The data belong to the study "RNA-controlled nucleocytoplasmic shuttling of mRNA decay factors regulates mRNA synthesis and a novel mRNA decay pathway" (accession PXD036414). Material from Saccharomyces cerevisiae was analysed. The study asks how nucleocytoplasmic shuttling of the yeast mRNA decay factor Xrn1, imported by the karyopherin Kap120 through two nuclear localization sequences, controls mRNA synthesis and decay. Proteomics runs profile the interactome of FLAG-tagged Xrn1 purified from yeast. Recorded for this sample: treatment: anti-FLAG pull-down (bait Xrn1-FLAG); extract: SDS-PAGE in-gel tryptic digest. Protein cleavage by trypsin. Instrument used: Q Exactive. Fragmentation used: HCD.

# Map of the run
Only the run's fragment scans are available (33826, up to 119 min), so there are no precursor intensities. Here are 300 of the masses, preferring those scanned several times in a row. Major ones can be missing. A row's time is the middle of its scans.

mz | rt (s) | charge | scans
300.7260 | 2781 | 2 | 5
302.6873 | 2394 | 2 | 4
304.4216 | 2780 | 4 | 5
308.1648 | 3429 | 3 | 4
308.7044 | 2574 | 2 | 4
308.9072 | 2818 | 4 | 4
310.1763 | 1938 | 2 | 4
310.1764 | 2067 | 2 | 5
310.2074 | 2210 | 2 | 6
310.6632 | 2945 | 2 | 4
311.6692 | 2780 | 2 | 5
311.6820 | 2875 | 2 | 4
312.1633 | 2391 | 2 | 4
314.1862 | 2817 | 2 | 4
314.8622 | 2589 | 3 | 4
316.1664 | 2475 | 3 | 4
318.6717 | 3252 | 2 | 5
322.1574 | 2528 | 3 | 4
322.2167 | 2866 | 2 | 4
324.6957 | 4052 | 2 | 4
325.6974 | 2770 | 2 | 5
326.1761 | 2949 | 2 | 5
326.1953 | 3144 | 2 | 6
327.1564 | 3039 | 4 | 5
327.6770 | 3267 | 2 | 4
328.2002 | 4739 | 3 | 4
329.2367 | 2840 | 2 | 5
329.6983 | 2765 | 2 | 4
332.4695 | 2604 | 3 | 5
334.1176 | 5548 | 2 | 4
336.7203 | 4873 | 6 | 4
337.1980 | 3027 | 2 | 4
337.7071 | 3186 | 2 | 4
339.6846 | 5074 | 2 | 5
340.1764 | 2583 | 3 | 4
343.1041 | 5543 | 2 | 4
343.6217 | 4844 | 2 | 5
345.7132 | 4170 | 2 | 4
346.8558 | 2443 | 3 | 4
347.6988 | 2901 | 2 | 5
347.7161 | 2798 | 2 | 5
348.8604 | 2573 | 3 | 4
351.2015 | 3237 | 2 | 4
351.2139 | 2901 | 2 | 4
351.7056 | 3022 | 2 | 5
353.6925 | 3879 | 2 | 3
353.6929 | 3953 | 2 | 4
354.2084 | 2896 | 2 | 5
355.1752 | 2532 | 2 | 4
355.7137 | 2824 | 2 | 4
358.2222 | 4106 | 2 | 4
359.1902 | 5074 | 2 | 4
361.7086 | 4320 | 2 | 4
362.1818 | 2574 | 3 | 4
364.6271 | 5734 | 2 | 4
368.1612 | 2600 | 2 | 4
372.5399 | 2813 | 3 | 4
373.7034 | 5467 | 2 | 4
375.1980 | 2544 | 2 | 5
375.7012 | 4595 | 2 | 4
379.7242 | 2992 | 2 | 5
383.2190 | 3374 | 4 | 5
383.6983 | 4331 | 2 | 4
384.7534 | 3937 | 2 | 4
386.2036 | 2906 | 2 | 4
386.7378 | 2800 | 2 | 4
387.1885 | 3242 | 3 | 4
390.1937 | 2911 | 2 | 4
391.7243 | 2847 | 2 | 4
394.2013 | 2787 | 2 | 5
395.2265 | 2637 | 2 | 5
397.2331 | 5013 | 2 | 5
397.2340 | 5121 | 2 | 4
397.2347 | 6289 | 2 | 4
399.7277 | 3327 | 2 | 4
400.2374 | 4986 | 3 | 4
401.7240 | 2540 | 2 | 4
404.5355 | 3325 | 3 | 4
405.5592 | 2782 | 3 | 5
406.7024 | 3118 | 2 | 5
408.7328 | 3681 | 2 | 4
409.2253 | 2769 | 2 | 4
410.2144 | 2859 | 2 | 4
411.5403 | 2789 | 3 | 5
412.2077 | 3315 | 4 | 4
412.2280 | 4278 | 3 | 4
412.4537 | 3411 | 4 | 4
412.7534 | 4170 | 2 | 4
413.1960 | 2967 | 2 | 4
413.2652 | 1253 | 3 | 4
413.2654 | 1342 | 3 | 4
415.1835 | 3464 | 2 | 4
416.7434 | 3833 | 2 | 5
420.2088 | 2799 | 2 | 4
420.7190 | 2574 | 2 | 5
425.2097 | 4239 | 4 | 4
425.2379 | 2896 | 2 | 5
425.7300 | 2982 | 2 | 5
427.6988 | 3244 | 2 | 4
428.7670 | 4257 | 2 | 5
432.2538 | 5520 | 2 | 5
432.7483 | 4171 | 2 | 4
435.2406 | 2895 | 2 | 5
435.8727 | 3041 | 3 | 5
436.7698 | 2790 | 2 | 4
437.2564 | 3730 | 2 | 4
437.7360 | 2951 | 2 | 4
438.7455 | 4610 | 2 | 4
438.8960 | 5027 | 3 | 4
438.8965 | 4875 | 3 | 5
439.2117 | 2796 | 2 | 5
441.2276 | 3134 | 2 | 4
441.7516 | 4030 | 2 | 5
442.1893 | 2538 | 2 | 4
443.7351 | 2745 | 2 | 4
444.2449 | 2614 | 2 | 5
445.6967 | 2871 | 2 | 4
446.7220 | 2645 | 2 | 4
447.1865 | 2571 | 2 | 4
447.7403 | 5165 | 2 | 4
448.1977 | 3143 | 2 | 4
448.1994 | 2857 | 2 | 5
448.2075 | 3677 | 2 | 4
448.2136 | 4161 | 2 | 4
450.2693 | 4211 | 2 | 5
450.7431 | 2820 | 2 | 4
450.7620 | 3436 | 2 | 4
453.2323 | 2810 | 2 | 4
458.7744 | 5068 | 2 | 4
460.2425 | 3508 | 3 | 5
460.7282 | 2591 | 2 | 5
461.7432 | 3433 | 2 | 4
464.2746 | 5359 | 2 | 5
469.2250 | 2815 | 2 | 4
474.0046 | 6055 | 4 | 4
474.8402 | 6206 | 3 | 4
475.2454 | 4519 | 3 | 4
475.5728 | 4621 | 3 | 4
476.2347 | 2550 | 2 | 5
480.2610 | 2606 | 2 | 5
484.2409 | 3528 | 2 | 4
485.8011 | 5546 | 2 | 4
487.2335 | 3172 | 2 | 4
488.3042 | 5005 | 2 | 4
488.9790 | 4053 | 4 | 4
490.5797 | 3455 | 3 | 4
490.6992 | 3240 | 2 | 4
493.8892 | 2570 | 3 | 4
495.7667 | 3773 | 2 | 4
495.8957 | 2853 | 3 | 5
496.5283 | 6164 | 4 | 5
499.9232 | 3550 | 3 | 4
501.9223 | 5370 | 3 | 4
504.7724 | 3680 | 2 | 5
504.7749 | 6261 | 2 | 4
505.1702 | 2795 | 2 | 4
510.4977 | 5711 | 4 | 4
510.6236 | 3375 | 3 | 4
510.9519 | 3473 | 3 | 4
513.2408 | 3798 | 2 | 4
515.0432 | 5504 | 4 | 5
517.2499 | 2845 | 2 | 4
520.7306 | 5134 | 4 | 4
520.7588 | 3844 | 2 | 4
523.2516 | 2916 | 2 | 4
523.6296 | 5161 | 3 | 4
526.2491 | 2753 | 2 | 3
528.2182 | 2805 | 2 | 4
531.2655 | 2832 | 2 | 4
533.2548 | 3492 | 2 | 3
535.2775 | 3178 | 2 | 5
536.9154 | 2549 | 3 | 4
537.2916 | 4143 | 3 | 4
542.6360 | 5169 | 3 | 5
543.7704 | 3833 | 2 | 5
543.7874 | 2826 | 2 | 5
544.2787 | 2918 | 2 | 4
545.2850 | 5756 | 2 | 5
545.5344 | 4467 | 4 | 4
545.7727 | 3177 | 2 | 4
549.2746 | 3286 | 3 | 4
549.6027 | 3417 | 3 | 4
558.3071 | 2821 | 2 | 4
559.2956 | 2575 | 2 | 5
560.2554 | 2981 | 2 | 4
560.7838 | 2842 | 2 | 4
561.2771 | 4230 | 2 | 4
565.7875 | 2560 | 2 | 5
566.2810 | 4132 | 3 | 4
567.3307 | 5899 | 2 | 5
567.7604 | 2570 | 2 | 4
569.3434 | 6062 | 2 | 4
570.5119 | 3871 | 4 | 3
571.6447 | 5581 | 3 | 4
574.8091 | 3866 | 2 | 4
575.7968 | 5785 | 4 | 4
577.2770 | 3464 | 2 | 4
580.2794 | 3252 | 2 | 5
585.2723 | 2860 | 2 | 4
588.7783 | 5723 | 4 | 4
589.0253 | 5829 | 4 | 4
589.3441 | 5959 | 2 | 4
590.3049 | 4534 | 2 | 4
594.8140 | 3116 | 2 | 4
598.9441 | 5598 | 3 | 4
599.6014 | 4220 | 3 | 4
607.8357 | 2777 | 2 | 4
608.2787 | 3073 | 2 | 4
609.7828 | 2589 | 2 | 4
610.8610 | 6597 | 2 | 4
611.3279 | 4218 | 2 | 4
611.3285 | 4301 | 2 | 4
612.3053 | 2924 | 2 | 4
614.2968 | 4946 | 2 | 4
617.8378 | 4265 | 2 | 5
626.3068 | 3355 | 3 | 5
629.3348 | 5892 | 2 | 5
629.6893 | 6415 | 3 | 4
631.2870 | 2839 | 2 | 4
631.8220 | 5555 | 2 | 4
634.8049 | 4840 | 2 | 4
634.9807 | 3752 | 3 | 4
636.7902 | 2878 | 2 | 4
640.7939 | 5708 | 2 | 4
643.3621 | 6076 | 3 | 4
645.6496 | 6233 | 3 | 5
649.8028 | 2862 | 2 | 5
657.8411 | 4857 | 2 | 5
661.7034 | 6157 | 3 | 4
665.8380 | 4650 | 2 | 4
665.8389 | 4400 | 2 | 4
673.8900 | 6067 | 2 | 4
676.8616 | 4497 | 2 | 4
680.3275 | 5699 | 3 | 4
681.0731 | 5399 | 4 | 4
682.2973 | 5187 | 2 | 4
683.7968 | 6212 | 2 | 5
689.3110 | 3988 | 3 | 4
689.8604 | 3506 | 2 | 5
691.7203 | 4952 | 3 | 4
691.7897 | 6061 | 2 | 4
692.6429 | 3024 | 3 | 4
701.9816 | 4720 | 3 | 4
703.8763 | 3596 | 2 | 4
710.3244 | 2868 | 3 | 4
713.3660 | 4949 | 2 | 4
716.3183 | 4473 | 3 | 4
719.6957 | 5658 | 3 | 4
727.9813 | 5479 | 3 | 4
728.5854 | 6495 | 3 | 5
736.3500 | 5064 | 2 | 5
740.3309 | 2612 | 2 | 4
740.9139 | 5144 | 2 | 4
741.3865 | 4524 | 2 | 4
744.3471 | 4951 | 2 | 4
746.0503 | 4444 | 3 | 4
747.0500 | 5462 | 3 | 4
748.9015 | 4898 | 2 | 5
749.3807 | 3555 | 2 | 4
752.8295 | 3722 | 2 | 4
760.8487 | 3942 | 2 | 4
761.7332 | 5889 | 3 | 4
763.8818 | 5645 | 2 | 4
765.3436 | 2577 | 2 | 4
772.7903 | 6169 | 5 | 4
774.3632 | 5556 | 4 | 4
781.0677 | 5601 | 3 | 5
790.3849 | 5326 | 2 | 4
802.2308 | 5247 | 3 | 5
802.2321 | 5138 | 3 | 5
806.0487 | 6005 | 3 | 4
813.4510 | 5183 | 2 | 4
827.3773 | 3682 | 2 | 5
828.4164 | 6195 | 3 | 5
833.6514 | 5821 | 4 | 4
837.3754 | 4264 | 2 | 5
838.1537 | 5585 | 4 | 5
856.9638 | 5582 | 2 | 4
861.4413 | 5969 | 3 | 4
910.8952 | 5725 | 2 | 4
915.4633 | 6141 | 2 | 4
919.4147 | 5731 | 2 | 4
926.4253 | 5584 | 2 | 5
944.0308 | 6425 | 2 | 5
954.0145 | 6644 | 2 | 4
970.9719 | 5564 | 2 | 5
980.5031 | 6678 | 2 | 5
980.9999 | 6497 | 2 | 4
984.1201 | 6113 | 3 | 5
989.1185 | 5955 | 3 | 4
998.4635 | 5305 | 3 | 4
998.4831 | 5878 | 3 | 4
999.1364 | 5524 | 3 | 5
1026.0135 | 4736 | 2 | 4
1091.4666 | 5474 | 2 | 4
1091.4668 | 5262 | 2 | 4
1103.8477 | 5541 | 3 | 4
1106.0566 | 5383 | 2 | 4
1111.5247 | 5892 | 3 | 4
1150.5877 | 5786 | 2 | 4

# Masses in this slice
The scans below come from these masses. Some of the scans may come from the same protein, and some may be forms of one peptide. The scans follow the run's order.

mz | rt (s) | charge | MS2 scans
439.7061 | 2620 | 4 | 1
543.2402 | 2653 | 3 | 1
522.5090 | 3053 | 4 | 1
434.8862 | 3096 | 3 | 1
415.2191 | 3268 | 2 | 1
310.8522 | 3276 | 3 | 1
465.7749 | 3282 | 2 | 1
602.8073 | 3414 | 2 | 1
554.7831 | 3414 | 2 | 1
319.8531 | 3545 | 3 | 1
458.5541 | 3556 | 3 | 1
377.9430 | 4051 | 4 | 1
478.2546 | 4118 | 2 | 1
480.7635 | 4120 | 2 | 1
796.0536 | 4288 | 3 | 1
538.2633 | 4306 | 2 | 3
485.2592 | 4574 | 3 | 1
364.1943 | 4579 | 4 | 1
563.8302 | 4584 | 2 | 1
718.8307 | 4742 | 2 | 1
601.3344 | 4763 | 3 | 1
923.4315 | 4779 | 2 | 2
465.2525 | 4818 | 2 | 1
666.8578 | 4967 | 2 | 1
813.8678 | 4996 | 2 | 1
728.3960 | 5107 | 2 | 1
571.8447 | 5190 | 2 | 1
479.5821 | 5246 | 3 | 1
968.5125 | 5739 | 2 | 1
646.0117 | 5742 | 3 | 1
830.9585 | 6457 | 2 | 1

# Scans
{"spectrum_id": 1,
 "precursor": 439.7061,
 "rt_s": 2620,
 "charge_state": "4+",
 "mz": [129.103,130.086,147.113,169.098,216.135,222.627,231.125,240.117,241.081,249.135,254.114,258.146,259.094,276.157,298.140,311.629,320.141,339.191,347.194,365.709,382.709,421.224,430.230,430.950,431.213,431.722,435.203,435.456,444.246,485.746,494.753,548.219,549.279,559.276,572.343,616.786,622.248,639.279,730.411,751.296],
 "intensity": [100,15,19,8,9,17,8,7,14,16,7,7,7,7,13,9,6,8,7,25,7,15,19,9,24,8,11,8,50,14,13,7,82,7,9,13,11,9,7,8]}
Peaks accounted for: 147.113 [y1] | 276.157 [y2] | 347.194 [y3] | 444.246 [y4] | 222.627 [y4²⁺] | 572.343 [y5] | 730.411 [y7] | 365.709 [y7²⁺] | 430.230 [y8²⁺] | 494.753 [y9²⁺] | 559.276 [y10²⁺] | 616.786 [y11²⁺] | 639.279 [b5] | 320.141 [b5²⁺] | 129.103 [y1-H2O] | 130.086 [y1-NH3] | 258.146 [y2-H2O] | 421.224 [y8-H2O²⁺] | 485.746 [y9-H2O²⁺] | 249.135 [b2-NH3] | 254.114 [b4-NH3²⁺] | 622.248 [b5-NH3] | 311.629 [b5-NH3²⁺] | 751.296 [b6-NH3] | 548.219 [b9-H2O²⁺] | 435.203 [prec-H2O⁴⁺] | 435.456 [prec-NH3⁴⁺] | 169.098 [internal PA] | 241.081 [internal EE-H2O] | 259.094 [internal EE] | 298.140 [internal PAE]
Plausible peptides: {"KHEEDEEESAKPAEK": "99%"}
Source protein: FK506-binding protein 4 (FPR4, Q06205)

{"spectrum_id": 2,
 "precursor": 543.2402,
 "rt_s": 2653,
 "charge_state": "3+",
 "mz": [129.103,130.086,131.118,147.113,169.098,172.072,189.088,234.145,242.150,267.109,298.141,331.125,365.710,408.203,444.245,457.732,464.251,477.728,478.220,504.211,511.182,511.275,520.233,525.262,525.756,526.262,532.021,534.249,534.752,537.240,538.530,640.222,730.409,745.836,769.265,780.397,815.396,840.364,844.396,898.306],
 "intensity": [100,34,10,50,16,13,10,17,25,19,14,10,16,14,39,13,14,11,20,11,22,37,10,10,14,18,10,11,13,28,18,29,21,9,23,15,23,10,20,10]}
Against scan 1, this peptide measures about 128.10 Da lighter. Shared peaks include that scan's y1, y4, y7 and y7²⁺. Moved by the same mass: scan 1's b5 to 511.182 (b4 here).
Peaks accounted for: 147.113 [y1] | 444.245 [y4] | 730.409 [y7] | 365.710 [y7²⁺] | 745.836 [y13²⁺] | 267.109 [b2] | 511.182 [b4] | 640.222 [b5] | 769.265 [b6] | 898.306 [b7] | 129.103 [y1-H2O] | 130.086 [y1-NH3] | 537.240 [prec-H2O³⁺] | 298.141 [internal PAE]
Plausible peptides: {"HEEDEEESAKPAEK": "99%"}
Source protein: FK506-binding protein 4 (FPR4, Q06205)

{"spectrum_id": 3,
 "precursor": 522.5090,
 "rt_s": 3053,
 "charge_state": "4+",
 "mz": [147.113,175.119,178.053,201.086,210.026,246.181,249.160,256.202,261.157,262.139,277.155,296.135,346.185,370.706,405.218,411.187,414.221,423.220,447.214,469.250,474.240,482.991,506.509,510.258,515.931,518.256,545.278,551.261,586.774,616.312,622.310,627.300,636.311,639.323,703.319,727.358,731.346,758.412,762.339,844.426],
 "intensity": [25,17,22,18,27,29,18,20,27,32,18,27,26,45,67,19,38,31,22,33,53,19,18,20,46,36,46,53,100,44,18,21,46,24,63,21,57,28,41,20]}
Peaks accounted for: 147.113 [y1] | 261.157 [y2] | 469.250 [y4] | 703.319 [y6] | 447.214 [y12³⁺] | 482.991 [y17⁴⁺] | 296.135 [b3] | 510.258 [b5] | 551.261 [b10²⁺] | 586.774 [b11²⁺] | 636.311 [b12²⁺] | 639.323 [y6-CH4SO] | 627.300 [b12-H2O²⁺] | 727.358 [b14-H2O²⁺] | 506.509 [prec-CH4SO⁴⁺] | 518.256 [prec-NH3⁴⁺]
Plausible peptides: {"TGHITTHHTDAVLSM[Oxidation]AHNK": "99%"}
Source protein: Periodic tryptophan protein 1 (PWP1, P21304)

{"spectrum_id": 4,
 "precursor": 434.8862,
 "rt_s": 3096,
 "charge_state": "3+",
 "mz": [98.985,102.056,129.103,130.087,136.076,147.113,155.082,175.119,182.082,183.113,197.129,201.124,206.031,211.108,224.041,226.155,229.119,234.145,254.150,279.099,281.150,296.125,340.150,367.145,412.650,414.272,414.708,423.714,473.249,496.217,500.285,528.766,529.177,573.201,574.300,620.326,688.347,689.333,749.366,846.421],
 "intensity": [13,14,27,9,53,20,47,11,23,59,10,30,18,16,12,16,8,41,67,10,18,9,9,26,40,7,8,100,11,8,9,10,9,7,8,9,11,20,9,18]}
Peaks accounted for: 147.113 [y1] | 620.326 [y5] | 749.366 [y6] | 846.421 [y7] | 423.714 [y7²⁺] | 473.249 [y8²⁺] | 229.119 [b2] | 129.103 [y1-H2O] | 130.087 [y1-NH3] | 414.708 [y7-H2O²⁺] | 528.766 [y9-H2O²⁺] | 211.108 [b2-H2O] | 340.150 [b3-H2O] | 102.056 [a1] | 201.124 [a2]
Plausible peptides: {"EVEVPEKESEK": "98%"}
Source protein: ATP-dependent RNA helicase DBP3 (DBP3, P20447)

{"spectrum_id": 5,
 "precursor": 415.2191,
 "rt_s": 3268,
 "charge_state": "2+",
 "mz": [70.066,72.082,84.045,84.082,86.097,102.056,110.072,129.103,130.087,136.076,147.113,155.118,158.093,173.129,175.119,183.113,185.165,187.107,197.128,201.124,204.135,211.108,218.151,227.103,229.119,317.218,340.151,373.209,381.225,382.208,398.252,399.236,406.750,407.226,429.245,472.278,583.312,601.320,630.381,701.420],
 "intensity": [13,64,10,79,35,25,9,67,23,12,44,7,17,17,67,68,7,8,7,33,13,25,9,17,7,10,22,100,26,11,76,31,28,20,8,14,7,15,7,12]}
Compared with scan 4, the neutral mass is about 473.21 Da lighter. The peaks in common include that scan's b2 and y1. Shifted by that mass: that scan's y7 to 373.209 (y3 here).
Peaks accounted for: 147.113 [y1] | 373.209 [y3] | 472.278 [y4] | 601.320 [y5] | 229.119 [b2] | 129.103 [y1-H2O] | 130.087 [y1-NH3] | 583.312 [y5-H2O] | 211.108 [b2-H2O] | 340.151 [b3-H2O] | 102.056 [a1] | 201.124 [a2] | 70.066 [Imm-P] | 72.082 [Imm-V] | 84.045 [Imm-E-H2O] | 84.082 [Imm-K-NH3]
Plausible peptides: {"EVEVPEK": "99%"}
Source protein: ATP-dependent RNA helicase DBP3 (DBP3, P20447)

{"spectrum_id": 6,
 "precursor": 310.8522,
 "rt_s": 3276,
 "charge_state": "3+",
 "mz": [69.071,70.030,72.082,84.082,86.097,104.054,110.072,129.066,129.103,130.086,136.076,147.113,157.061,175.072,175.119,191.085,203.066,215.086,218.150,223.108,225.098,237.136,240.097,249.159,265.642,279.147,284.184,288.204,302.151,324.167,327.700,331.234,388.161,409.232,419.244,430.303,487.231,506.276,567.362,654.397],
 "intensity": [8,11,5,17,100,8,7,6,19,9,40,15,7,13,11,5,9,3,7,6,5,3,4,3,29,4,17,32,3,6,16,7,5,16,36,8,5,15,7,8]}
Peaks accounted for: 147.113 [y1] | 218.150 [y2] | 331.234 [y3] | 430.303 [y4] | 567.362 [y5] | 284.184 [y5²⁺] | 654.397 [y6] | 327.700 [y6²⁺] | 409.232 [y7²⁺] | 129.103 [y1-H2O] | 130.086 [y1-NH3] | 249.159 [a2] | 225.098 [internal SH] | 237.136 [internal HV] | 324.167 [internal SHV] | 388.161 [internal YSH] | 487.231 [internal YSHV] | 72.082 [Imm-V] | 84.082 [Imm-K-NH3] | 86.097 [Imm-L/I] | 110.072 [Imm-H] | 136.076 [Imm-Y]
Plausible peptides: {"IYSHVIAK": "99%"}
Source protein: CTP synthase 1 (URA7, P28274)

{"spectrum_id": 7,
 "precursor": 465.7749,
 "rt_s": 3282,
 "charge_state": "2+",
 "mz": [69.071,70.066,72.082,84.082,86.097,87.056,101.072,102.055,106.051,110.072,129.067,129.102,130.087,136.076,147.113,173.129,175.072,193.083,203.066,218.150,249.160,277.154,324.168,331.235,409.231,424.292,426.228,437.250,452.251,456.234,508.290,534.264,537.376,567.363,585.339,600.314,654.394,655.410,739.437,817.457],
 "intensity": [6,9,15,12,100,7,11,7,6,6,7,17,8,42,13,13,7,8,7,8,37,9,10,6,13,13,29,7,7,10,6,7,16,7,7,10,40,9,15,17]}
Same neutral mass as scan 6, at another charge and at about the same time. Recurring here: that scan's y1, y2, y3, y5, y6 and y7²⁺.
Peaks accounted for: 147.113 [y1] | 218.150 [y2] | 331.235 [y3] | 567.363 [y5] | 654.394 [y6] | 817.457 [y7] | 409.231 [y7²⁺] | 277.154 [b2] | 600.314 [b5] | 129.102 [y1-H2O] | 130.087 [y1-NH3] | 249.160 [a2] | 324.168 [internal SHV] | 437.250 [internal SHVI] | 72.082 [Imm-V] | 84.082 [Imm-K-NH3] | 86.097 [Imm-L/I] | 110.072 [Imm-H] | 136.076 [Imm-Y]
Plausible peptides: {"IYSHVIAK": "99%"}
Source protein: CTP synthase 1 (URA7, P28274)

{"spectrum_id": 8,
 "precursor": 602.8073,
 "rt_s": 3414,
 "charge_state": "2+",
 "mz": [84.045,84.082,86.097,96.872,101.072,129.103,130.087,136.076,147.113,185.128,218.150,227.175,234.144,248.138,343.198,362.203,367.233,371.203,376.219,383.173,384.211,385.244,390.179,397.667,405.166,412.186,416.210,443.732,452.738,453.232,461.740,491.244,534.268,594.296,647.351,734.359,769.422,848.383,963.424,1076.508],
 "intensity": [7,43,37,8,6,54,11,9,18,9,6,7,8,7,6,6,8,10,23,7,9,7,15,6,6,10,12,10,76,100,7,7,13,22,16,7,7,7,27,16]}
Peaks accounted for: 147.113 [y1] | 362.203 [y3] | 491.244 [y4] | 963.424 [y8] | 1076.508 [y9] | 129.103 [y1-H2O] | 130.087 [y1-NH3] | 594.296 [prec-NH3²⁺] | 84.045 [Imm-E-H2O] | 84.082 [Imm-K-NH3] | 86.097 [Imm-L/I]
Plausible peptides: {"KLDDLEENTK": "99%"}
Source protein: Vacuolar transporter chaperone 3 complex subunit 3 (VTC3, Q02725)

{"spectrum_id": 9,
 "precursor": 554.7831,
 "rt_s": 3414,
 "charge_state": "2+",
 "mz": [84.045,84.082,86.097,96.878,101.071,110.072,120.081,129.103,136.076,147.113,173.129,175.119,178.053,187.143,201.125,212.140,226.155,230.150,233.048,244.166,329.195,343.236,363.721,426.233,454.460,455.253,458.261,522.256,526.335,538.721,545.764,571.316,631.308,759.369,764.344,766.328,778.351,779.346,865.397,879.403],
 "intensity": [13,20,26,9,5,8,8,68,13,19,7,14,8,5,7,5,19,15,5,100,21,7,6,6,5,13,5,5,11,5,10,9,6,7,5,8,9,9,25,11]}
Peaks accounted for: 147.113 [y1] | 244.166 [y2] | 522.256 [y4] | 766.328 [y6] | 879.403 [y7] | 230.150 [b2] | 343.236 [b3] | 458.261 [b4] | 865.397 [b7] | 129.103 [y1-H2O] | 226.155 [y2-H2O] | 212.140 [b2-H2O] | 84.045 [Imm-E-H2O] | 84.082 [Imm-K-NH3] | 86.097 [Imm-L/I] | 136.076 [Imm-Y]
Plausible peptides: {"TKIDEYDPK": "99%"}
Source protein: ATP-dependent RNA helicase HCA4 (HCA4, P20448) (or a close relative)

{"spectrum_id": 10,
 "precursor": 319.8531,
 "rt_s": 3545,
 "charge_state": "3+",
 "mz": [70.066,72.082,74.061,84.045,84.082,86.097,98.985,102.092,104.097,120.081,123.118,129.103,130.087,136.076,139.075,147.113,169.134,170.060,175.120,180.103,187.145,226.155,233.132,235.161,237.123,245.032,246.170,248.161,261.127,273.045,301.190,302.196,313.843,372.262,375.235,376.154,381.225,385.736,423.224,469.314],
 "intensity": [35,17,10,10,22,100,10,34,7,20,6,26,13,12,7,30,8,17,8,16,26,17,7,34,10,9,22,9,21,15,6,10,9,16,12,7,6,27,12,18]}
Peaks accounted for: 147.113 [y1] | 74.061 [y1²⁺] | 372.262 [y3] | 469.314 [y4] | 235.161 [y4²⁺] | 261.127 [b2] | 129.103 [y1-H2O] | 130.087 [y1-NH3] | 233.132 [a2] | 226.155 [internal PK] | 376.154 [internal M[Oxidation]ID] | 423.224 [internal IDPP] | 70.066 [Imm-P] | 84.082 [Imm-K-NH3] | 86.097 [Imm-L/I]
Plausible peptides: {"IM[Oxidation]IDPPKK": "95%"}
Source protein: ATP-dependent RNA helicase DRS1 (DRS1, P32892)

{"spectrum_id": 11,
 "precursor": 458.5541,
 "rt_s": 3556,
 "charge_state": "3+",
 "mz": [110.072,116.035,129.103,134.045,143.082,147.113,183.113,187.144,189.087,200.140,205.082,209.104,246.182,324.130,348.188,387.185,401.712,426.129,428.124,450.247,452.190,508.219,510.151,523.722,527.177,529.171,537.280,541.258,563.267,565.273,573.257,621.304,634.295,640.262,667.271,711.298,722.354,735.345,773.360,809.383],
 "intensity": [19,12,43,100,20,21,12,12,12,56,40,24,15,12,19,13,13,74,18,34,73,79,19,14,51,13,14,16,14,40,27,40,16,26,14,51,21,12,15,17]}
Peaks accounted for: 147.113 [y1] | 348.188 [y3] | 508.219 [y4] | 621.304 [y5] | 722.354 [y6] | 809.383 [y7] | 209.104 [b2] | 324.130 [b3] | 452.190 [b5] | 565.273 [b6] | 129.103 [y1-H2O] | 634.295 [b7-H2O] | 735.345 [b8-H2O] | 537.280 [a6] | 110.072 [Imm-H]
Plausible peptides: {"AHDAGISTLC[Carbamidomethyl]SNK": "99%"}
Source protein: Periodic tryptophan protein 1 (PWP1, P21304)

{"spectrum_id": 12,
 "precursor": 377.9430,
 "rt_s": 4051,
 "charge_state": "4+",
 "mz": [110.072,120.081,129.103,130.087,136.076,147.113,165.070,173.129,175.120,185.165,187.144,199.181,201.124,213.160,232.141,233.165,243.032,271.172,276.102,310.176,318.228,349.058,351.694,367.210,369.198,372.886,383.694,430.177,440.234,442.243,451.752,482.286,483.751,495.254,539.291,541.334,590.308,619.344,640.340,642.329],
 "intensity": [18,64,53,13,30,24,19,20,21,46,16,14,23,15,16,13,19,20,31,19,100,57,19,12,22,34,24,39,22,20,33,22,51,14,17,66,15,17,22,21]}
Peaks accounted for: 175.120 [y1] | 232.141 [y2] | 369.198 [y3] | 482.286 [y4] | 619.344 [y5] | 310.176 [y5²⁺] | 383.694 [y6²⁺] | 440.234 [y7²⁺] | 483.751 [y8²⁺] | 276.102 [b2] | 430.177 [b4] | 351.694 [y6-CH4SO²⁺] | 451.752 [y8-CH4SO²⁺] | 110.072 [Imm-H]
Plausible peptides: {"M[Oxidation]QPGISLM[Oxidation]HLHGR": "99%"}
Source protein: ATP-dependent RNA helicase HCA4 (HCA4, P20448) (or a close relative)

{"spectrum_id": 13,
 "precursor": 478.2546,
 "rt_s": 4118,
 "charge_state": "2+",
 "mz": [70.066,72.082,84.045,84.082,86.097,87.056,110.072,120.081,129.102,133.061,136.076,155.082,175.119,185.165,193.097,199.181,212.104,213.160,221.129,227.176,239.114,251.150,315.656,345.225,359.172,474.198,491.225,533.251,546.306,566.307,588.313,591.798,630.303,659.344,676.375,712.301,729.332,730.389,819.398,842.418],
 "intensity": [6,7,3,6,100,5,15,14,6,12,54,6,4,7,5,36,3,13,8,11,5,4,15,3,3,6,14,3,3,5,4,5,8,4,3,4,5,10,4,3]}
Peaks accounted for: none made
Plausible peptides: no confident match

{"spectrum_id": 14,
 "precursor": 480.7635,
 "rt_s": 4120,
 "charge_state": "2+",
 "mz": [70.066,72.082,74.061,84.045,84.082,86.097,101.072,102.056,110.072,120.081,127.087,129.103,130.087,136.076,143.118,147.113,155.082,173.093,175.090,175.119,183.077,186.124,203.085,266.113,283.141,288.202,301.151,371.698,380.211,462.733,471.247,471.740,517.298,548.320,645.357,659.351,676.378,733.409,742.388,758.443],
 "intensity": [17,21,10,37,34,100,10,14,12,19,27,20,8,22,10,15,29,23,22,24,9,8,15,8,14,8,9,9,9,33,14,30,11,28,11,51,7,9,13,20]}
Peaks accounted for: 147.113 [y1] | 517.298 [y5] | 645.357 [y6] | 758.443 [y7] | 203.085 [b2] | 129.103 [y1-H2O] | 130.087 [y1-NH3] | 175.090 [a2] | 84.045 [Imm-E-H2O] | 84.082 [Imm-K-NH3] | 86.097 [Imm-L/I] | 101.072 [Imm-Q] | 102.056 [Imm-E]
Plausible peptides: {"AMLQAEGIK": "98%"}
Source protein: Ribosomal RNA-processing protein 14 (RRP14, P36080)

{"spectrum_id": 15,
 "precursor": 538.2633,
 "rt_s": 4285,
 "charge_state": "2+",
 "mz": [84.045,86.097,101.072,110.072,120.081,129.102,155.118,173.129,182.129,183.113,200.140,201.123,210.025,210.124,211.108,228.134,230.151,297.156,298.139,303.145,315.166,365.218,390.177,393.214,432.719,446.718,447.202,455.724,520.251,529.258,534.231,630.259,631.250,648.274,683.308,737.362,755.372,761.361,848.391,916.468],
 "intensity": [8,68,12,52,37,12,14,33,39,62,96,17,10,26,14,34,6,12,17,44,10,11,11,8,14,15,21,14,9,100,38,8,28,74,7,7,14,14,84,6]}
Peaks accounted for: 761.361 [y6] | 848.391 [y7] | 228.134 [b2] | 315.166 [b3] | 129.102 [y1-H2O] | 210.124 [b2-H2O] | 211.108 [b2-NH3] | 297.156 [b3-H2O] | 298.139 [b3-NH3] | 101.072 [a1] | 200.140 [a2] | 529.258 [prec-H2O²⁺] | 84.045 [Imm-Q-NH3] | 110.072 [Imm-H]
Plausible peptides: {"QVSAYQHDK": "90%"}
Source protein: Peroxisomal acyl-coenzyme A thioester hydrolase 1 (TES1, P41903)

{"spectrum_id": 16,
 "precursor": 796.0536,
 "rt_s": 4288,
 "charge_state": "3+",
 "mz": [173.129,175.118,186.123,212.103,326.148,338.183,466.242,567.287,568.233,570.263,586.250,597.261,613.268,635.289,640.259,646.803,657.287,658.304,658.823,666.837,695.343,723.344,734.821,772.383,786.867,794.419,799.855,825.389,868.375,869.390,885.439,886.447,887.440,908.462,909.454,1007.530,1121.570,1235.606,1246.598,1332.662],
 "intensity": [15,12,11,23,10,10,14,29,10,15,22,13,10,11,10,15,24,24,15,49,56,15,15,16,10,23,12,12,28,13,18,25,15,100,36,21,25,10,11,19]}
Peaks accounted for: 175.118 [y1] | 338.183 [y2] | 466.242 [y3] | 567.287 [y4] | 695.343 [y5] | 794.419 [y6] | 908.462 [y7] | 1007.530 [y8] | 1121.570 [y9] | 1235.606 [y10] | 1332.662 [y11] | 666.837 [y11²⁺] | 772.383 [y13²⁺] | 825.389 [b9-H2O] | 212.103 [internal PN] | 326.148 [internal NPN] | 586.250 [internal PTNSAD]
Plausible peptides: {"SVPTNSADAPNPNNVNVQTQYR": "99%"}
Source protein: DNA-directed RNA polymerase III subunit RPC2 (RET1, P22276)

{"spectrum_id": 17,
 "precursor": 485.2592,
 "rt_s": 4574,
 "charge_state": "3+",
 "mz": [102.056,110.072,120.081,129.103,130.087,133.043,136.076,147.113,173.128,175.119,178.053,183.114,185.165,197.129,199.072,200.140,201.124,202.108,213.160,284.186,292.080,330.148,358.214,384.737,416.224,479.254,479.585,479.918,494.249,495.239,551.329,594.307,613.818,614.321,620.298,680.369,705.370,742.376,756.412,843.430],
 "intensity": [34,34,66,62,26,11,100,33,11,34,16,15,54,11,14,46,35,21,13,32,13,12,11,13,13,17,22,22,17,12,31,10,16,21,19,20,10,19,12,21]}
Peaks accounted for: 147.113 [y1] | 551.329 [y4] | 680.369 [y5] | 843.430 [y6] | 613.818 [y9²⁺] | 129.103 [y1-H2O] | 130.087 [y1-NH3] | 494.249 [b4-H2O] | 495.239 [b4-NH3] | 594.307 [b5-NH3] | 200.140 [a2] | 479.254 [prec-H2O³⁺] | 479.585 [prec-NH3³⁺] | 102.056 [Imm-E] | 110.072 [Imm-H] | 120.081 [Imm-F] | 136.076 [Imm-Y] | 479.918 [prec-NH3³⁺ isotope] | 614.321 [y9²⁺ isotope]
Plausible peptides: {"QVHFVYETFRK": "99%"}
Source protein: ATP-dependent RNA helicase HCA4 (HCA4, P20448) (or a close relative)

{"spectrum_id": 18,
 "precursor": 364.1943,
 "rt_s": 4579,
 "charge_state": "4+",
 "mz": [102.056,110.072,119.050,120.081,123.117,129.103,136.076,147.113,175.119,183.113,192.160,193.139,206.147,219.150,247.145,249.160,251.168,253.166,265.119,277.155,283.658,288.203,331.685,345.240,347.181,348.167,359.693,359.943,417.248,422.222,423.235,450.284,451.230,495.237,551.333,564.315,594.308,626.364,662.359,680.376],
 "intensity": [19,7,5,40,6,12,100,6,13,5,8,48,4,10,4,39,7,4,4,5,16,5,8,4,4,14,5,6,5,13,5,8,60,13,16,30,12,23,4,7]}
The same neutral mass as scan 17, in a different charge state and at about the same time. Recurring here: scan 17's y1, y4 and y5.
Peaks accounted for: 147.113 [y1] | 450.284 [y3] | 551.333 [y4] | 680.376 [y5] | 422.222 [y6²⁺] | 129.103 [y1-H2O] | 662.359 [y5-H2O] | 331.685 [y5-H2O²⁺] | 347.181 [b3-H2O] | 348.167 [b3-NH3] | 495.237 [b4-NH3] | 594.308 [b5-NH3] | 359.693 [prec-H2O⁴⁺] | 359.943 [prec-NH3⁴⁺] | 219.150 [internal FV-CO] | 247.145 [internal FV] | 102.056 [Imm-E] | 110.072 [Imm-H] | 120.081 [Imm-F] | 136.076 [Imm-Y]
Plausible peptides: {"QVHFVYETFRK": "99%"}
Source protein: ATP-dependent RNA helicase HCA4 (HCA4, P20448) (or a close relative)

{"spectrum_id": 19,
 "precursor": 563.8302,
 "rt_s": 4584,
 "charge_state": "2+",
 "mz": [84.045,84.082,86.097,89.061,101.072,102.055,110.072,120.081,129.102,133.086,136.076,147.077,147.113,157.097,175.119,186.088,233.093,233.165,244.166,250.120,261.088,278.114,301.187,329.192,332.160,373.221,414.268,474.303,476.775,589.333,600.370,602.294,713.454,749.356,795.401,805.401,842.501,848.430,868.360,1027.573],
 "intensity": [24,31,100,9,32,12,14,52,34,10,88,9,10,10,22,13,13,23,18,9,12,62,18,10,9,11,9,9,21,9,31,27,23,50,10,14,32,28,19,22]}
Peaks accounted for: 147.113 [y1] | 244.166 [y2] | 301.187 [y3] | 414.268 [y4] | 600.370 [y6] | 713.454 [y7] | 842.501 [y8] | 1027.573 [y10] | 157.097 [b2] | 476.775 [y9-H2O²⁺] | 129.102 [a2] | 84.045 [Imm-E-H2O] | 84.082 [Imm-K-NH3] | 86.097 [Imm-L/I] | 101.072 [Imm-Q] | 102.055 [Imm-E]
Plausible peptides: {"VGQEISVLGPK": "99%"}
Source protein: Ribosome assembly protein 1 (RIA1, P53893)

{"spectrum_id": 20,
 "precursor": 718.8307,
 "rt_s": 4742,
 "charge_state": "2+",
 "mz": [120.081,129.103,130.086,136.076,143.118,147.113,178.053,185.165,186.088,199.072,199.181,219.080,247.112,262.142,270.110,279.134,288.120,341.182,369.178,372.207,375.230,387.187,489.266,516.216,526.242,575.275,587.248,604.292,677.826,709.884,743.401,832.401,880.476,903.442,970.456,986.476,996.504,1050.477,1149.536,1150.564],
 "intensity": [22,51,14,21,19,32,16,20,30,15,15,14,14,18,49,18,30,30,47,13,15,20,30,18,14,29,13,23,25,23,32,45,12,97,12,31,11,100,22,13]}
Peaks accounted for: 147.113 [y1] | 262.142 [y2] | 489.266 [y4] | 604.292 [y5] | 832.401 [y7] | 903.442 [y8] | 1050.477 [y9] | 1149.536 [y10] | 575.275 [y10²⁺] | 288.120 [b3] | 387.187 [b4] | 129.103 [y1-H2O] | 130.086 [y1-NH3] | 986.476 [y9-CH4SO] | 199.072 [b2-H2O] | 270.110 [b3-H2O] | 369.178 [b4-H2O] | 516.216 [b5-H2O] | 587.248 [b6-H2O] | 219.080 [internal M[Oxidation]A] | 247.112 [internal VM[Oxidation]]
Plausible peptides: {"ESAVM[Oxidation]ADIDNIDK": "99%"}
Source protein: ATP-dependent RNA helicase HCA4 (HCA4, P20448) (or a close relative)

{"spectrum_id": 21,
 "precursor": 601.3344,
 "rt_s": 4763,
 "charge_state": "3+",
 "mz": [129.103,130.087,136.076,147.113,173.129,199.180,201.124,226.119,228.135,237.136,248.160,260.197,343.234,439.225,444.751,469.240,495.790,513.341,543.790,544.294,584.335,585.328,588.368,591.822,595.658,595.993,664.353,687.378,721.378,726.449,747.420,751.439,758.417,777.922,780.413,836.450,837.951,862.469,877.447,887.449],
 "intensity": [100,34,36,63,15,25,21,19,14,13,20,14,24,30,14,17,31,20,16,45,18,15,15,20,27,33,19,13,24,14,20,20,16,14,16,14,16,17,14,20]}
Peaks accounted for: 147.113 [y1] | 248.160 [y2] | 588.368 [y5] | 751.439 [y6] | 444.751 [y7²⁺] | 780.413 [y13²⁺] | 585.328 [b5] | 664.353 [b11²⁺] | 721.378 [b12²⁺] | 777.922 [b13²⁺] | 129.103 [y1-H2O] | 130.087 [y1-NH3] | 343.234 [y3-H2O] | 543.790 [y9-H2O²⁺] | 226.119 [b2-NH3] | 595.658 [prec-NH3³⁺] | 173.129 [internal LS-CO] | 201.124 [internal LS] | 228.135 [internal LN] | 136.076 [Imm-Y] | 595.993 [prec-NH3³⁺ isotope]
Plausible peptides: {"KNQTILSEHYLNITK": "99%"}
Source protein: ATP-dependent RNA helicase HCA4 (HCA4, P20448) (or a close relative)

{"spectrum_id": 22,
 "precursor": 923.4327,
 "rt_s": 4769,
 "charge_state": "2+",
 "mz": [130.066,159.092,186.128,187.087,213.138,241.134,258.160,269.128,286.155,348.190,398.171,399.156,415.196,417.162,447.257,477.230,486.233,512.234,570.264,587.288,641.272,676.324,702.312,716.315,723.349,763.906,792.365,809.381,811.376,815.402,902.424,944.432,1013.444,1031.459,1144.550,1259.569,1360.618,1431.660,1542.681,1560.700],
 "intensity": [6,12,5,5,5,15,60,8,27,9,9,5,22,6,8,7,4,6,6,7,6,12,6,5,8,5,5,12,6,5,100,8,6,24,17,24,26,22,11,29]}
Peaks accounted for: 348.190 [y3] | 477.230 [y4] | 676.324 [y6] | 902.424 [y8] | 1031.459 [y9] | 1144.550 [y10] | 1259.569 [y11] | 1360.618 [y12] | 1431.660 [y13] | 1560.700 [y14] | 286.155 [b2] | 415.196 [b3] | 486.233 [b4] | 587.288 [b5] | 702.312 [b6] | 815.402 [b7] | 944.432 [b8] | 1013.444 [y9-H2O] | 1542.681 [y14-H2O] | 258.160 [a2] | 417.162 [internal EATD] | 159.092 [Imm-W]
Plausible peptides: {"WVEATDLEPEAQESNK": "99%"}
Source protein: CTP synthase 1 (URA7, P28274)

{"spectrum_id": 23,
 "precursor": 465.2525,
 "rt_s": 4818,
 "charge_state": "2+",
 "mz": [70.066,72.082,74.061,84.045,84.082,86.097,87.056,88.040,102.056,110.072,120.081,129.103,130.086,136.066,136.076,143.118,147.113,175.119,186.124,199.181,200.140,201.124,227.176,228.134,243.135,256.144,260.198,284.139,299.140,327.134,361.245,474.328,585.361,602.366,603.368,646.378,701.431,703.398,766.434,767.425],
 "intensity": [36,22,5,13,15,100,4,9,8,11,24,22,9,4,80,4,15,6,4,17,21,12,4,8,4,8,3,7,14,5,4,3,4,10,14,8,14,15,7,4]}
Peaks accounted for: 147.113 [y1] | 260.198 [y2] | 361.245 [y3] | 474.328 [y4] | 603.368 [y5] | 766.434 [y6] | 327.134 [b2] | 129.103 [y1-H2O] | 130.086 [y1-NH3] | 585.361 [y5-H2O] | 299.140 [a2] | 243.135 [internal EL] | 74.061 [Imm-T] | 84.045 [Imm-E-H2O] | 84.082 [Imm-K-NH3] | 86.097 [Imm-L/I] | 102.056 [Imm-E] | 136.076 [Imm-Y]
Plausible peptides: {"YYELTIK": "99%"}
Source protein: Tyrosine--tRNA ligase, cytoplasmic (TYS1, P36421)

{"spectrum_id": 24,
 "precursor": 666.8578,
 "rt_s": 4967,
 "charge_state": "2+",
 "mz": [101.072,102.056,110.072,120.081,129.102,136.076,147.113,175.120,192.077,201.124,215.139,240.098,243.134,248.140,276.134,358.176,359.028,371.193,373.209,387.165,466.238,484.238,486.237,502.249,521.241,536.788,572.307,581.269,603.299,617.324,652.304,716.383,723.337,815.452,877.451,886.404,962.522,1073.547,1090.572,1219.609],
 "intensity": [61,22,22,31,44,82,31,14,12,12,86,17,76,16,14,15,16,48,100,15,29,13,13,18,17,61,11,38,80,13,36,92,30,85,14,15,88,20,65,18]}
Peaks accounted for: 147.113 [y1] | 373.209 [y3] | 502.249 [y4] | 603.299 [y5] | 716.383 [y6] | 815.452 [y7] | 962.522 [y8] | 1090.572 [y9] | 243.134 [b2] | 371.193 [b3] | 617.324 [b5] | 129.102 [y1-H2O] | 484.238 [y4-H2O] | 1073.547 [y9-NH3] | 536.788 [y9-H2O²⁺] | 215.139 [a2] | 248.140 [internal QF-CO] | 276.134 [internal QF] | 101.072 [Imm-Q] | 102.056 [Imm-E] | 120.081 [Imm-F]
Plausible peptides: {"IEQFVITEPEK": "99%"}
Source protein: Serine--tRNA ligase, cytoplasmic (SES1, P07284)

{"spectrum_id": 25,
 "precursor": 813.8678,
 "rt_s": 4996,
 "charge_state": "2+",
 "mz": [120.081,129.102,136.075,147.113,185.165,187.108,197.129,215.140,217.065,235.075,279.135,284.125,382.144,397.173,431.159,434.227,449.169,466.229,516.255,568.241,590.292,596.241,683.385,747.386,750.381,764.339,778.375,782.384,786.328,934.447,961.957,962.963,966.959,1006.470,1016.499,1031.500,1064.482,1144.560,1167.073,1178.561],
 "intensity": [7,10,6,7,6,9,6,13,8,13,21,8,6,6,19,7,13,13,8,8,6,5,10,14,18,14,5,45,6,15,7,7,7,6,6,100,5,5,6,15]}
Peaks accounted for: 147.113 [y1] | 764.339 [y7] | 934.447 [y9] | 1031.500 [y10] | 516.255 [y10²⁺] | 1178.561 [y11] | 449.169 [b4] | 596.241 [b5] | 1064.482 [b10] | 129.102 [y1-H2O] | 284.125 [b3-H2O] | 431.159 [b4-H2O] | 187.108 [a2] | 568.241 [a5] | 217.065 [internal SM[Oxidation]-H2O] | 235.075 [internal SM[Oxidation]] | 382.144 [internal SM[Oxidation]F] | 120.081 [Imm-F]
Plausible peptides: {"DVSM[Oxidation]FPGLSNDSDVK": "90%"}
Source protein: Periodic tryptophan protein 1 (PWP1, P21304)

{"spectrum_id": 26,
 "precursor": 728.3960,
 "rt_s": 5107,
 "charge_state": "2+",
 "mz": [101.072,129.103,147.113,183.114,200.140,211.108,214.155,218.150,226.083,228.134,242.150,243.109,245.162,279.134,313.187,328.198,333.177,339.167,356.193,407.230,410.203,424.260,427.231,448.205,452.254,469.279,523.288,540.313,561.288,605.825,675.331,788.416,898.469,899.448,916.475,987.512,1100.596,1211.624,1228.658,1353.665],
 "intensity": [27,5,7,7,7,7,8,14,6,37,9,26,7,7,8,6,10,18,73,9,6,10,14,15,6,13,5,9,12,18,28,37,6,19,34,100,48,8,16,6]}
Peaks accounted for: 147.113 [y1] | 218.150 [y2] | 333.177 [y3] | 448.205 [y4] | 561.288 [y5] | 675.331 [y6] | 788.416 [y7] | 916.475 [y8] | 987.512 [y9] | 1100.596 [y10] | 1228.658 [y11] | 228.134 [b2] | 356.193 [b3] | 469.279 [b4] | 540.313 [b5] | 129.103 [y1-H2O] | 898.469 [y8-H2O] | 899.448 [y8-NH3] | 1211.624 [y11-NH3] | 605.825 [y11-H2O²⁺] | 211.108 [b2-NH3] | 339.167 [b3-NH3] | 452.254 [b4-NH3] | 523.288 [b5-NH3] | 200.140 [a2] | 328.198 [a3] | 214.155 [internal QL-CO] | 242.150 [internal QL] | 243.109 [internal NQ] | 313.187 [internal QLA] | 427.231 [internal NQLA] | 101.072 [Imm-Q]
Plausible peptides: {"INQLAQLNLDDAK": "99%"}
Source protein: Periodic tryptophan protein 1 (PWP1, P21304)

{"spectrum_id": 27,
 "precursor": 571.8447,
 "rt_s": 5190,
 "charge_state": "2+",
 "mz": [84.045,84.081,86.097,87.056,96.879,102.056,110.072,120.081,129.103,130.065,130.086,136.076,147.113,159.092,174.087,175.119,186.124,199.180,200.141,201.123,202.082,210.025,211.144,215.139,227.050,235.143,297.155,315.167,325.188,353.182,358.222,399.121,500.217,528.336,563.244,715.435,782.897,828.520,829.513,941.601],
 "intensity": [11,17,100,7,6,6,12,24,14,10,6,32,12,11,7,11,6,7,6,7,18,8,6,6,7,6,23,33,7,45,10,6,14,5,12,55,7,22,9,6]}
Peaks accounted for: 147.113 [y1] | 715.435 [y7] | 358.222 [y7²⁺] | 828.520 [y8] | 941.601 [y9] | 202.082 [b2] | 315.167 [b3] | 129.103 [y1-H2O] | 130.086 [y1-NH3] | 297.155 [b3-H2O] | 87.056 [a1] | 174.087 [a2] | 201.123 [internal SI] | 211.144 [internal IP] | 84.081 [Imm-K-NH3] | 86.097 [Imm-L/I]
Plausible peptides: {"NSIIPLVATSK": "90%"}
Source protein: Origin recognition complex subunit 4 (ORC4, P54791)

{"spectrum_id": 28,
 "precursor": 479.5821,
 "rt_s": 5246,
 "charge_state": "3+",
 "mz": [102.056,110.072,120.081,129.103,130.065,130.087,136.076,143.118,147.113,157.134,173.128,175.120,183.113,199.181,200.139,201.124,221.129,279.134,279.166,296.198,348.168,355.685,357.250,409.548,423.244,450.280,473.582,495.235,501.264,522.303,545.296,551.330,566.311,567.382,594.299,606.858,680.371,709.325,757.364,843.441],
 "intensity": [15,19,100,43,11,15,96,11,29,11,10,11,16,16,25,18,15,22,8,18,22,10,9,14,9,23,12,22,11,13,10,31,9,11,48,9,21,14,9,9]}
Against scan 18, the neutral mass is about 17.02 Da lighter. Recurring here: that scan's y1, y3, y4 and y5.
Peaks accounted for: 147.113 [y1] | 450.280 [y3] | 551.330 [y4] | 680.371 [y5] | 843.441 [y6] | 545.296 [y8²⁺] | 409.548 [y9³⁺] | 348.168 [b3] | 495.235 [b4] | 594.299 [b5] | 757.364 [b6] | 129.103 [y1-H2O] | 130.087 [y1-NH3] | 183.113 [a2] | 566.311 [a5] | 473.582 [prec-H2O³⁺] | 102.056 [Imm-E] | 110.072 [Imm-H] | 120.081 [Imm-F] | 136.076 [Imm-Y]
Plausible peptides: {"[Gln->pyro-Glu]-QVHFVYETFRK": "99%"}
Source protein: ATP-dependent RNA helicase HCA4 (HCA4, P20448) (or a close relative)

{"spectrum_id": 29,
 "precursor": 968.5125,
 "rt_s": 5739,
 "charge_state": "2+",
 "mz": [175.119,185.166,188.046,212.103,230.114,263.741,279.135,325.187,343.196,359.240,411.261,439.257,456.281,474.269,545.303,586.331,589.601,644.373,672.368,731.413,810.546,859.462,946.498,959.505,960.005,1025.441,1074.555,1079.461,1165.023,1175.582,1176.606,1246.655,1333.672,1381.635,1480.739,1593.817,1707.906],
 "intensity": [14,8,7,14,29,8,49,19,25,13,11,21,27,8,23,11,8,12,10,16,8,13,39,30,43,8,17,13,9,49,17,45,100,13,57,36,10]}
Peaks accounted for: 175.119 [y1] | 359.240 [y3] | 474.269 [y4] | 545.303 [y5] | 644.373 [y6] | 731.413 [y7] | 859.462 [y8] | 946.498 [y9] | 1074.555 [y10] | 1246.655 [y12] | 1333.672 [y13] | 1480.739 [y14] | 1593.817 [y15] | 230.114 [b2] | 343.196 [b3] | 456.281 [b4] | 212.103 [b2-H2O] | 325.187 [b3-H2O] | 439.257 [b4-NH3] | 586.331 [b5-NH3] | 672.368 [b6-H2O] | 959.505 [prec-H2O²⁺] | 960.005 [prec-NH3²⁺]
Plausible peptides: {"QTLLFSATQSQSVADLAR": "99%"}
Source protein: ATP-dependent RNA helicase HCA4 (HCA4, P20448) (or a close relative)

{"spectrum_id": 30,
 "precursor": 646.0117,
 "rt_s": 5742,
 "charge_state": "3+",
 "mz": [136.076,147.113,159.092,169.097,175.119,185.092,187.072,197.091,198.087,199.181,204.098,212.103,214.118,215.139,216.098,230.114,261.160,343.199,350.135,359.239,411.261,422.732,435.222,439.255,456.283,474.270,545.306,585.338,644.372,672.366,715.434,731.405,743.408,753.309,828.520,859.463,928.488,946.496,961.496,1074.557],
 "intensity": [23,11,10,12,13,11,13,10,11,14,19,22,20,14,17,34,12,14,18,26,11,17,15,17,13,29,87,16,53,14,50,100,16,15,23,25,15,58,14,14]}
The same neutral mass as scan 29, in a different charge state and at about the same time. Shared peaks include that scan's y3, y4, y5, y6, y7, y8, y9 and y10.
Peaks accounted for: 175.119 [y1] | 359.239 [y3] | 474.270 [y4] | 545.306 [y5] | 644.372 [y6] | 731.405 [y7] | 859.463 [y8] | 946.496 [y9] | 1074.557 [y10] | 230.114 [b2] | 343.199 [b3] | 456.283 [b4] | 928.488 [y9-H2O] | 212.103 [b2-H2O] | 439.255 [b4-NH3] | 585.338 [b5-H2O] | 672.366 [b6-H2O] | 743.408 [b7-H2O] | 187.072 [internal AD] | 198.087 [internal QS-H2O] | 215.139 [internal TL] | 216.098 [internal QS] | 261.160 [internal LF]
Plausible peptides: {"QTLLFSATQSQSVADLAR": "99%"}
Source protein: ATP-dependent RNA helicase HCA4 (HCA4, P20448) (or a close relative)

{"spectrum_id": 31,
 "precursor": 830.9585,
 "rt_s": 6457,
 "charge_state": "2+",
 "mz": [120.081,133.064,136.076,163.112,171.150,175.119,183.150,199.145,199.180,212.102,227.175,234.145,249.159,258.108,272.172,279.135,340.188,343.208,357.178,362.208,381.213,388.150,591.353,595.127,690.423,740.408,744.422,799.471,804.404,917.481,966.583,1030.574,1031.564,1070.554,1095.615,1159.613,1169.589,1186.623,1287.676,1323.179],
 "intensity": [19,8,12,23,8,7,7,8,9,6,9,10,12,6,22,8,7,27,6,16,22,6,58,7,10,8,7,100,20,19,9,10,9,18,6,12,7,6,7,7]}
Peaks accounted for: 175.119 [y1] | 272.172 [y2] | 343.208 [y3] | 804.404 [y7] | 917.481 [y8] | 1030.574 [y9] | 1159.613 [y10] | 1287.676 [y11] | 227.175 [b2] | 744.422 [b6] | 740.408 [y7-CH4SO] | 1095.615 [y10-CH4SO] | 199.180 [a2] | 120.081 [Imm-F]
Plausible peptides: {"LLFQELLSM[Oxidation]NIAPR": "99%"}
Source protein: DNA-directed RNA polymerase III subunit RPC2 (RET1, P22276)

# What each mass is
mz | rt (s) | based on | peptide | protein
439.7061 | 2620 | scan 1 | KHEEDEEESAKPAEK | FPR4
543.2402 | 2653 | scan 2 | HEEDEEESAKPAEK | FPR4
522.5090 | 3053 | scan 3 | TGHITTHHTDAVLSM[Oxidation]AHNK | PWP1
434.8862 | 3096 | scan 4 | EVEVPEKESEK | DBP3
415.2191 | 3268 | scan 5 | EVEVPEK | DBP3
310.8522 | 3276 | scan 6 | IYSHVIAK | URA7
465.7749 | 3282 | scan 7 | IYSHVIAK | URA7
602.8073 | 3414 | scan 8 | KLDDLEENTK | VTC3
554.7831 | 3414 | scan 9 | TKIDEYDPK | HCA4 (or a close relative)
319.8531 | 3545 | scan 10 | IM[Oxidation]IDPPKK | DRS1
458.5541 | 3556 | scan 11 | AHDAGISTLC[Carbamidomethyl]SNK | PWP1
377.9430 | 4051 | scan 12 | M[Oxidation]QPGISLM[Oxidation]HLHGR | HCA4 (or a close relative)
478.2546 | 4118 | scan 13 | unassigned | -
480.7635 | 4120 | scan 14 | AMLQAEGIK | RRP14
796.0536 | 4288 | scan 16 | SVPTNSADAPNPNNVNVQTQYR | RET1
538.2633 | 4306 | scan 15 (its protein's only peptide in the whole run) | QVSAYQHDK | TES1 (rests on one peptide)
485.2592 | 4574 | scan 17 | QVHFVYETFRK | HCA4 (or a close relative)
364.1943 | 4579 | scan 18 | QVHFVYETFRK | HCA4 (or a close relative)
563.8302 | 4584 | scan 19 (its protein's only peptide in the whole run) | VGQEISVLGPK | RIA1 (rests on one peptide)
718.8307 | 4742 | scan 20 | ESAVM[Oxidation]ADIDNIDK | HCA4 (or a close relative)
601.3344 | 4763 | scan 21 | KNQTILSEHYLNITK | HCA4 (or a close relative)
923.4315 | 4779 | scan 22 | WVEATDLEPEAQESNK | URA7
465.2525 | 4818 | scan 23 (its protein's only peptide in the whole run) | YYELTIK | TYS1 (rests on one peptide)
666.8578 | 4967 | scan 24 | IEQFVITEPEK | SES1
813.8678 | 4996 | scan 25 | DVSM[Oxidation]FPGLSNDSDVK | PWP1
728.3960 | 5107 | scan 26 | INQLAQLNLDDAK | PWP1
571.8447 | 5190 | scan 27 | NSIIPLVATSK | ORC4
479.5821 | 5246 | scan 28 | [Gln->pyro-Glu]-QVHFVYETFRK | HCA4 (or a close relative)
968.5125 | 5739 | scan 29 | QTLLFSATQSQSVADLAR | HCA4 (or a close relative)
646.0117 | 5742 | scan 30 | QTLLFSATQSQSVADLAR | HCA4 (or a close relative)
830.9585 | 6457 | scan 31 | LLFQELLSM[Oxidation]NIAPR | RET1

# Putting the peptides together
- Scans 1 and 2: 2 peptides of FK506-binding protein 4 (FPR4, Q06205). These scans cover residues 244-258 of its 392 residues.
- Scans 3, 11, 25 and 26: 4 peptides of Periodic tryptophan protein 1 (PWP1, P21304). These scans cover residues 30-42, 97-111, 278-296 and 420-432 of its 576 residues.
- Scans 4 and 5: 2 peptides of ATP-dependent RNA helicase DBP3 (DBP3, P20447). These scans cover residues 54-64 of its 523 residues.
- Scans 6, 7 and 22: 2 peptides of CTP synthase 1 (URA7, P28274). These scans cover residues 93-100 and 341-356 of its 579 residues.
- Scans 9, 12, 17, 18, 20, 21, 28, 29 and 30: 6 peptides of ATP-dependent RNA helicase HCA4 (HCA4, P20448). These scans cover residues 28-36, 220-237, 303-326, 541-555 and 649-661 of its 770 residues. Each could also come from a close relative.
- Scans 16 and 31: 2 peptides of DNA-directed RNA polymerase III subunit RPC2 (RET1, P22276). These scans cover residues 846-867 and 1127-1140 of its 1149 residues.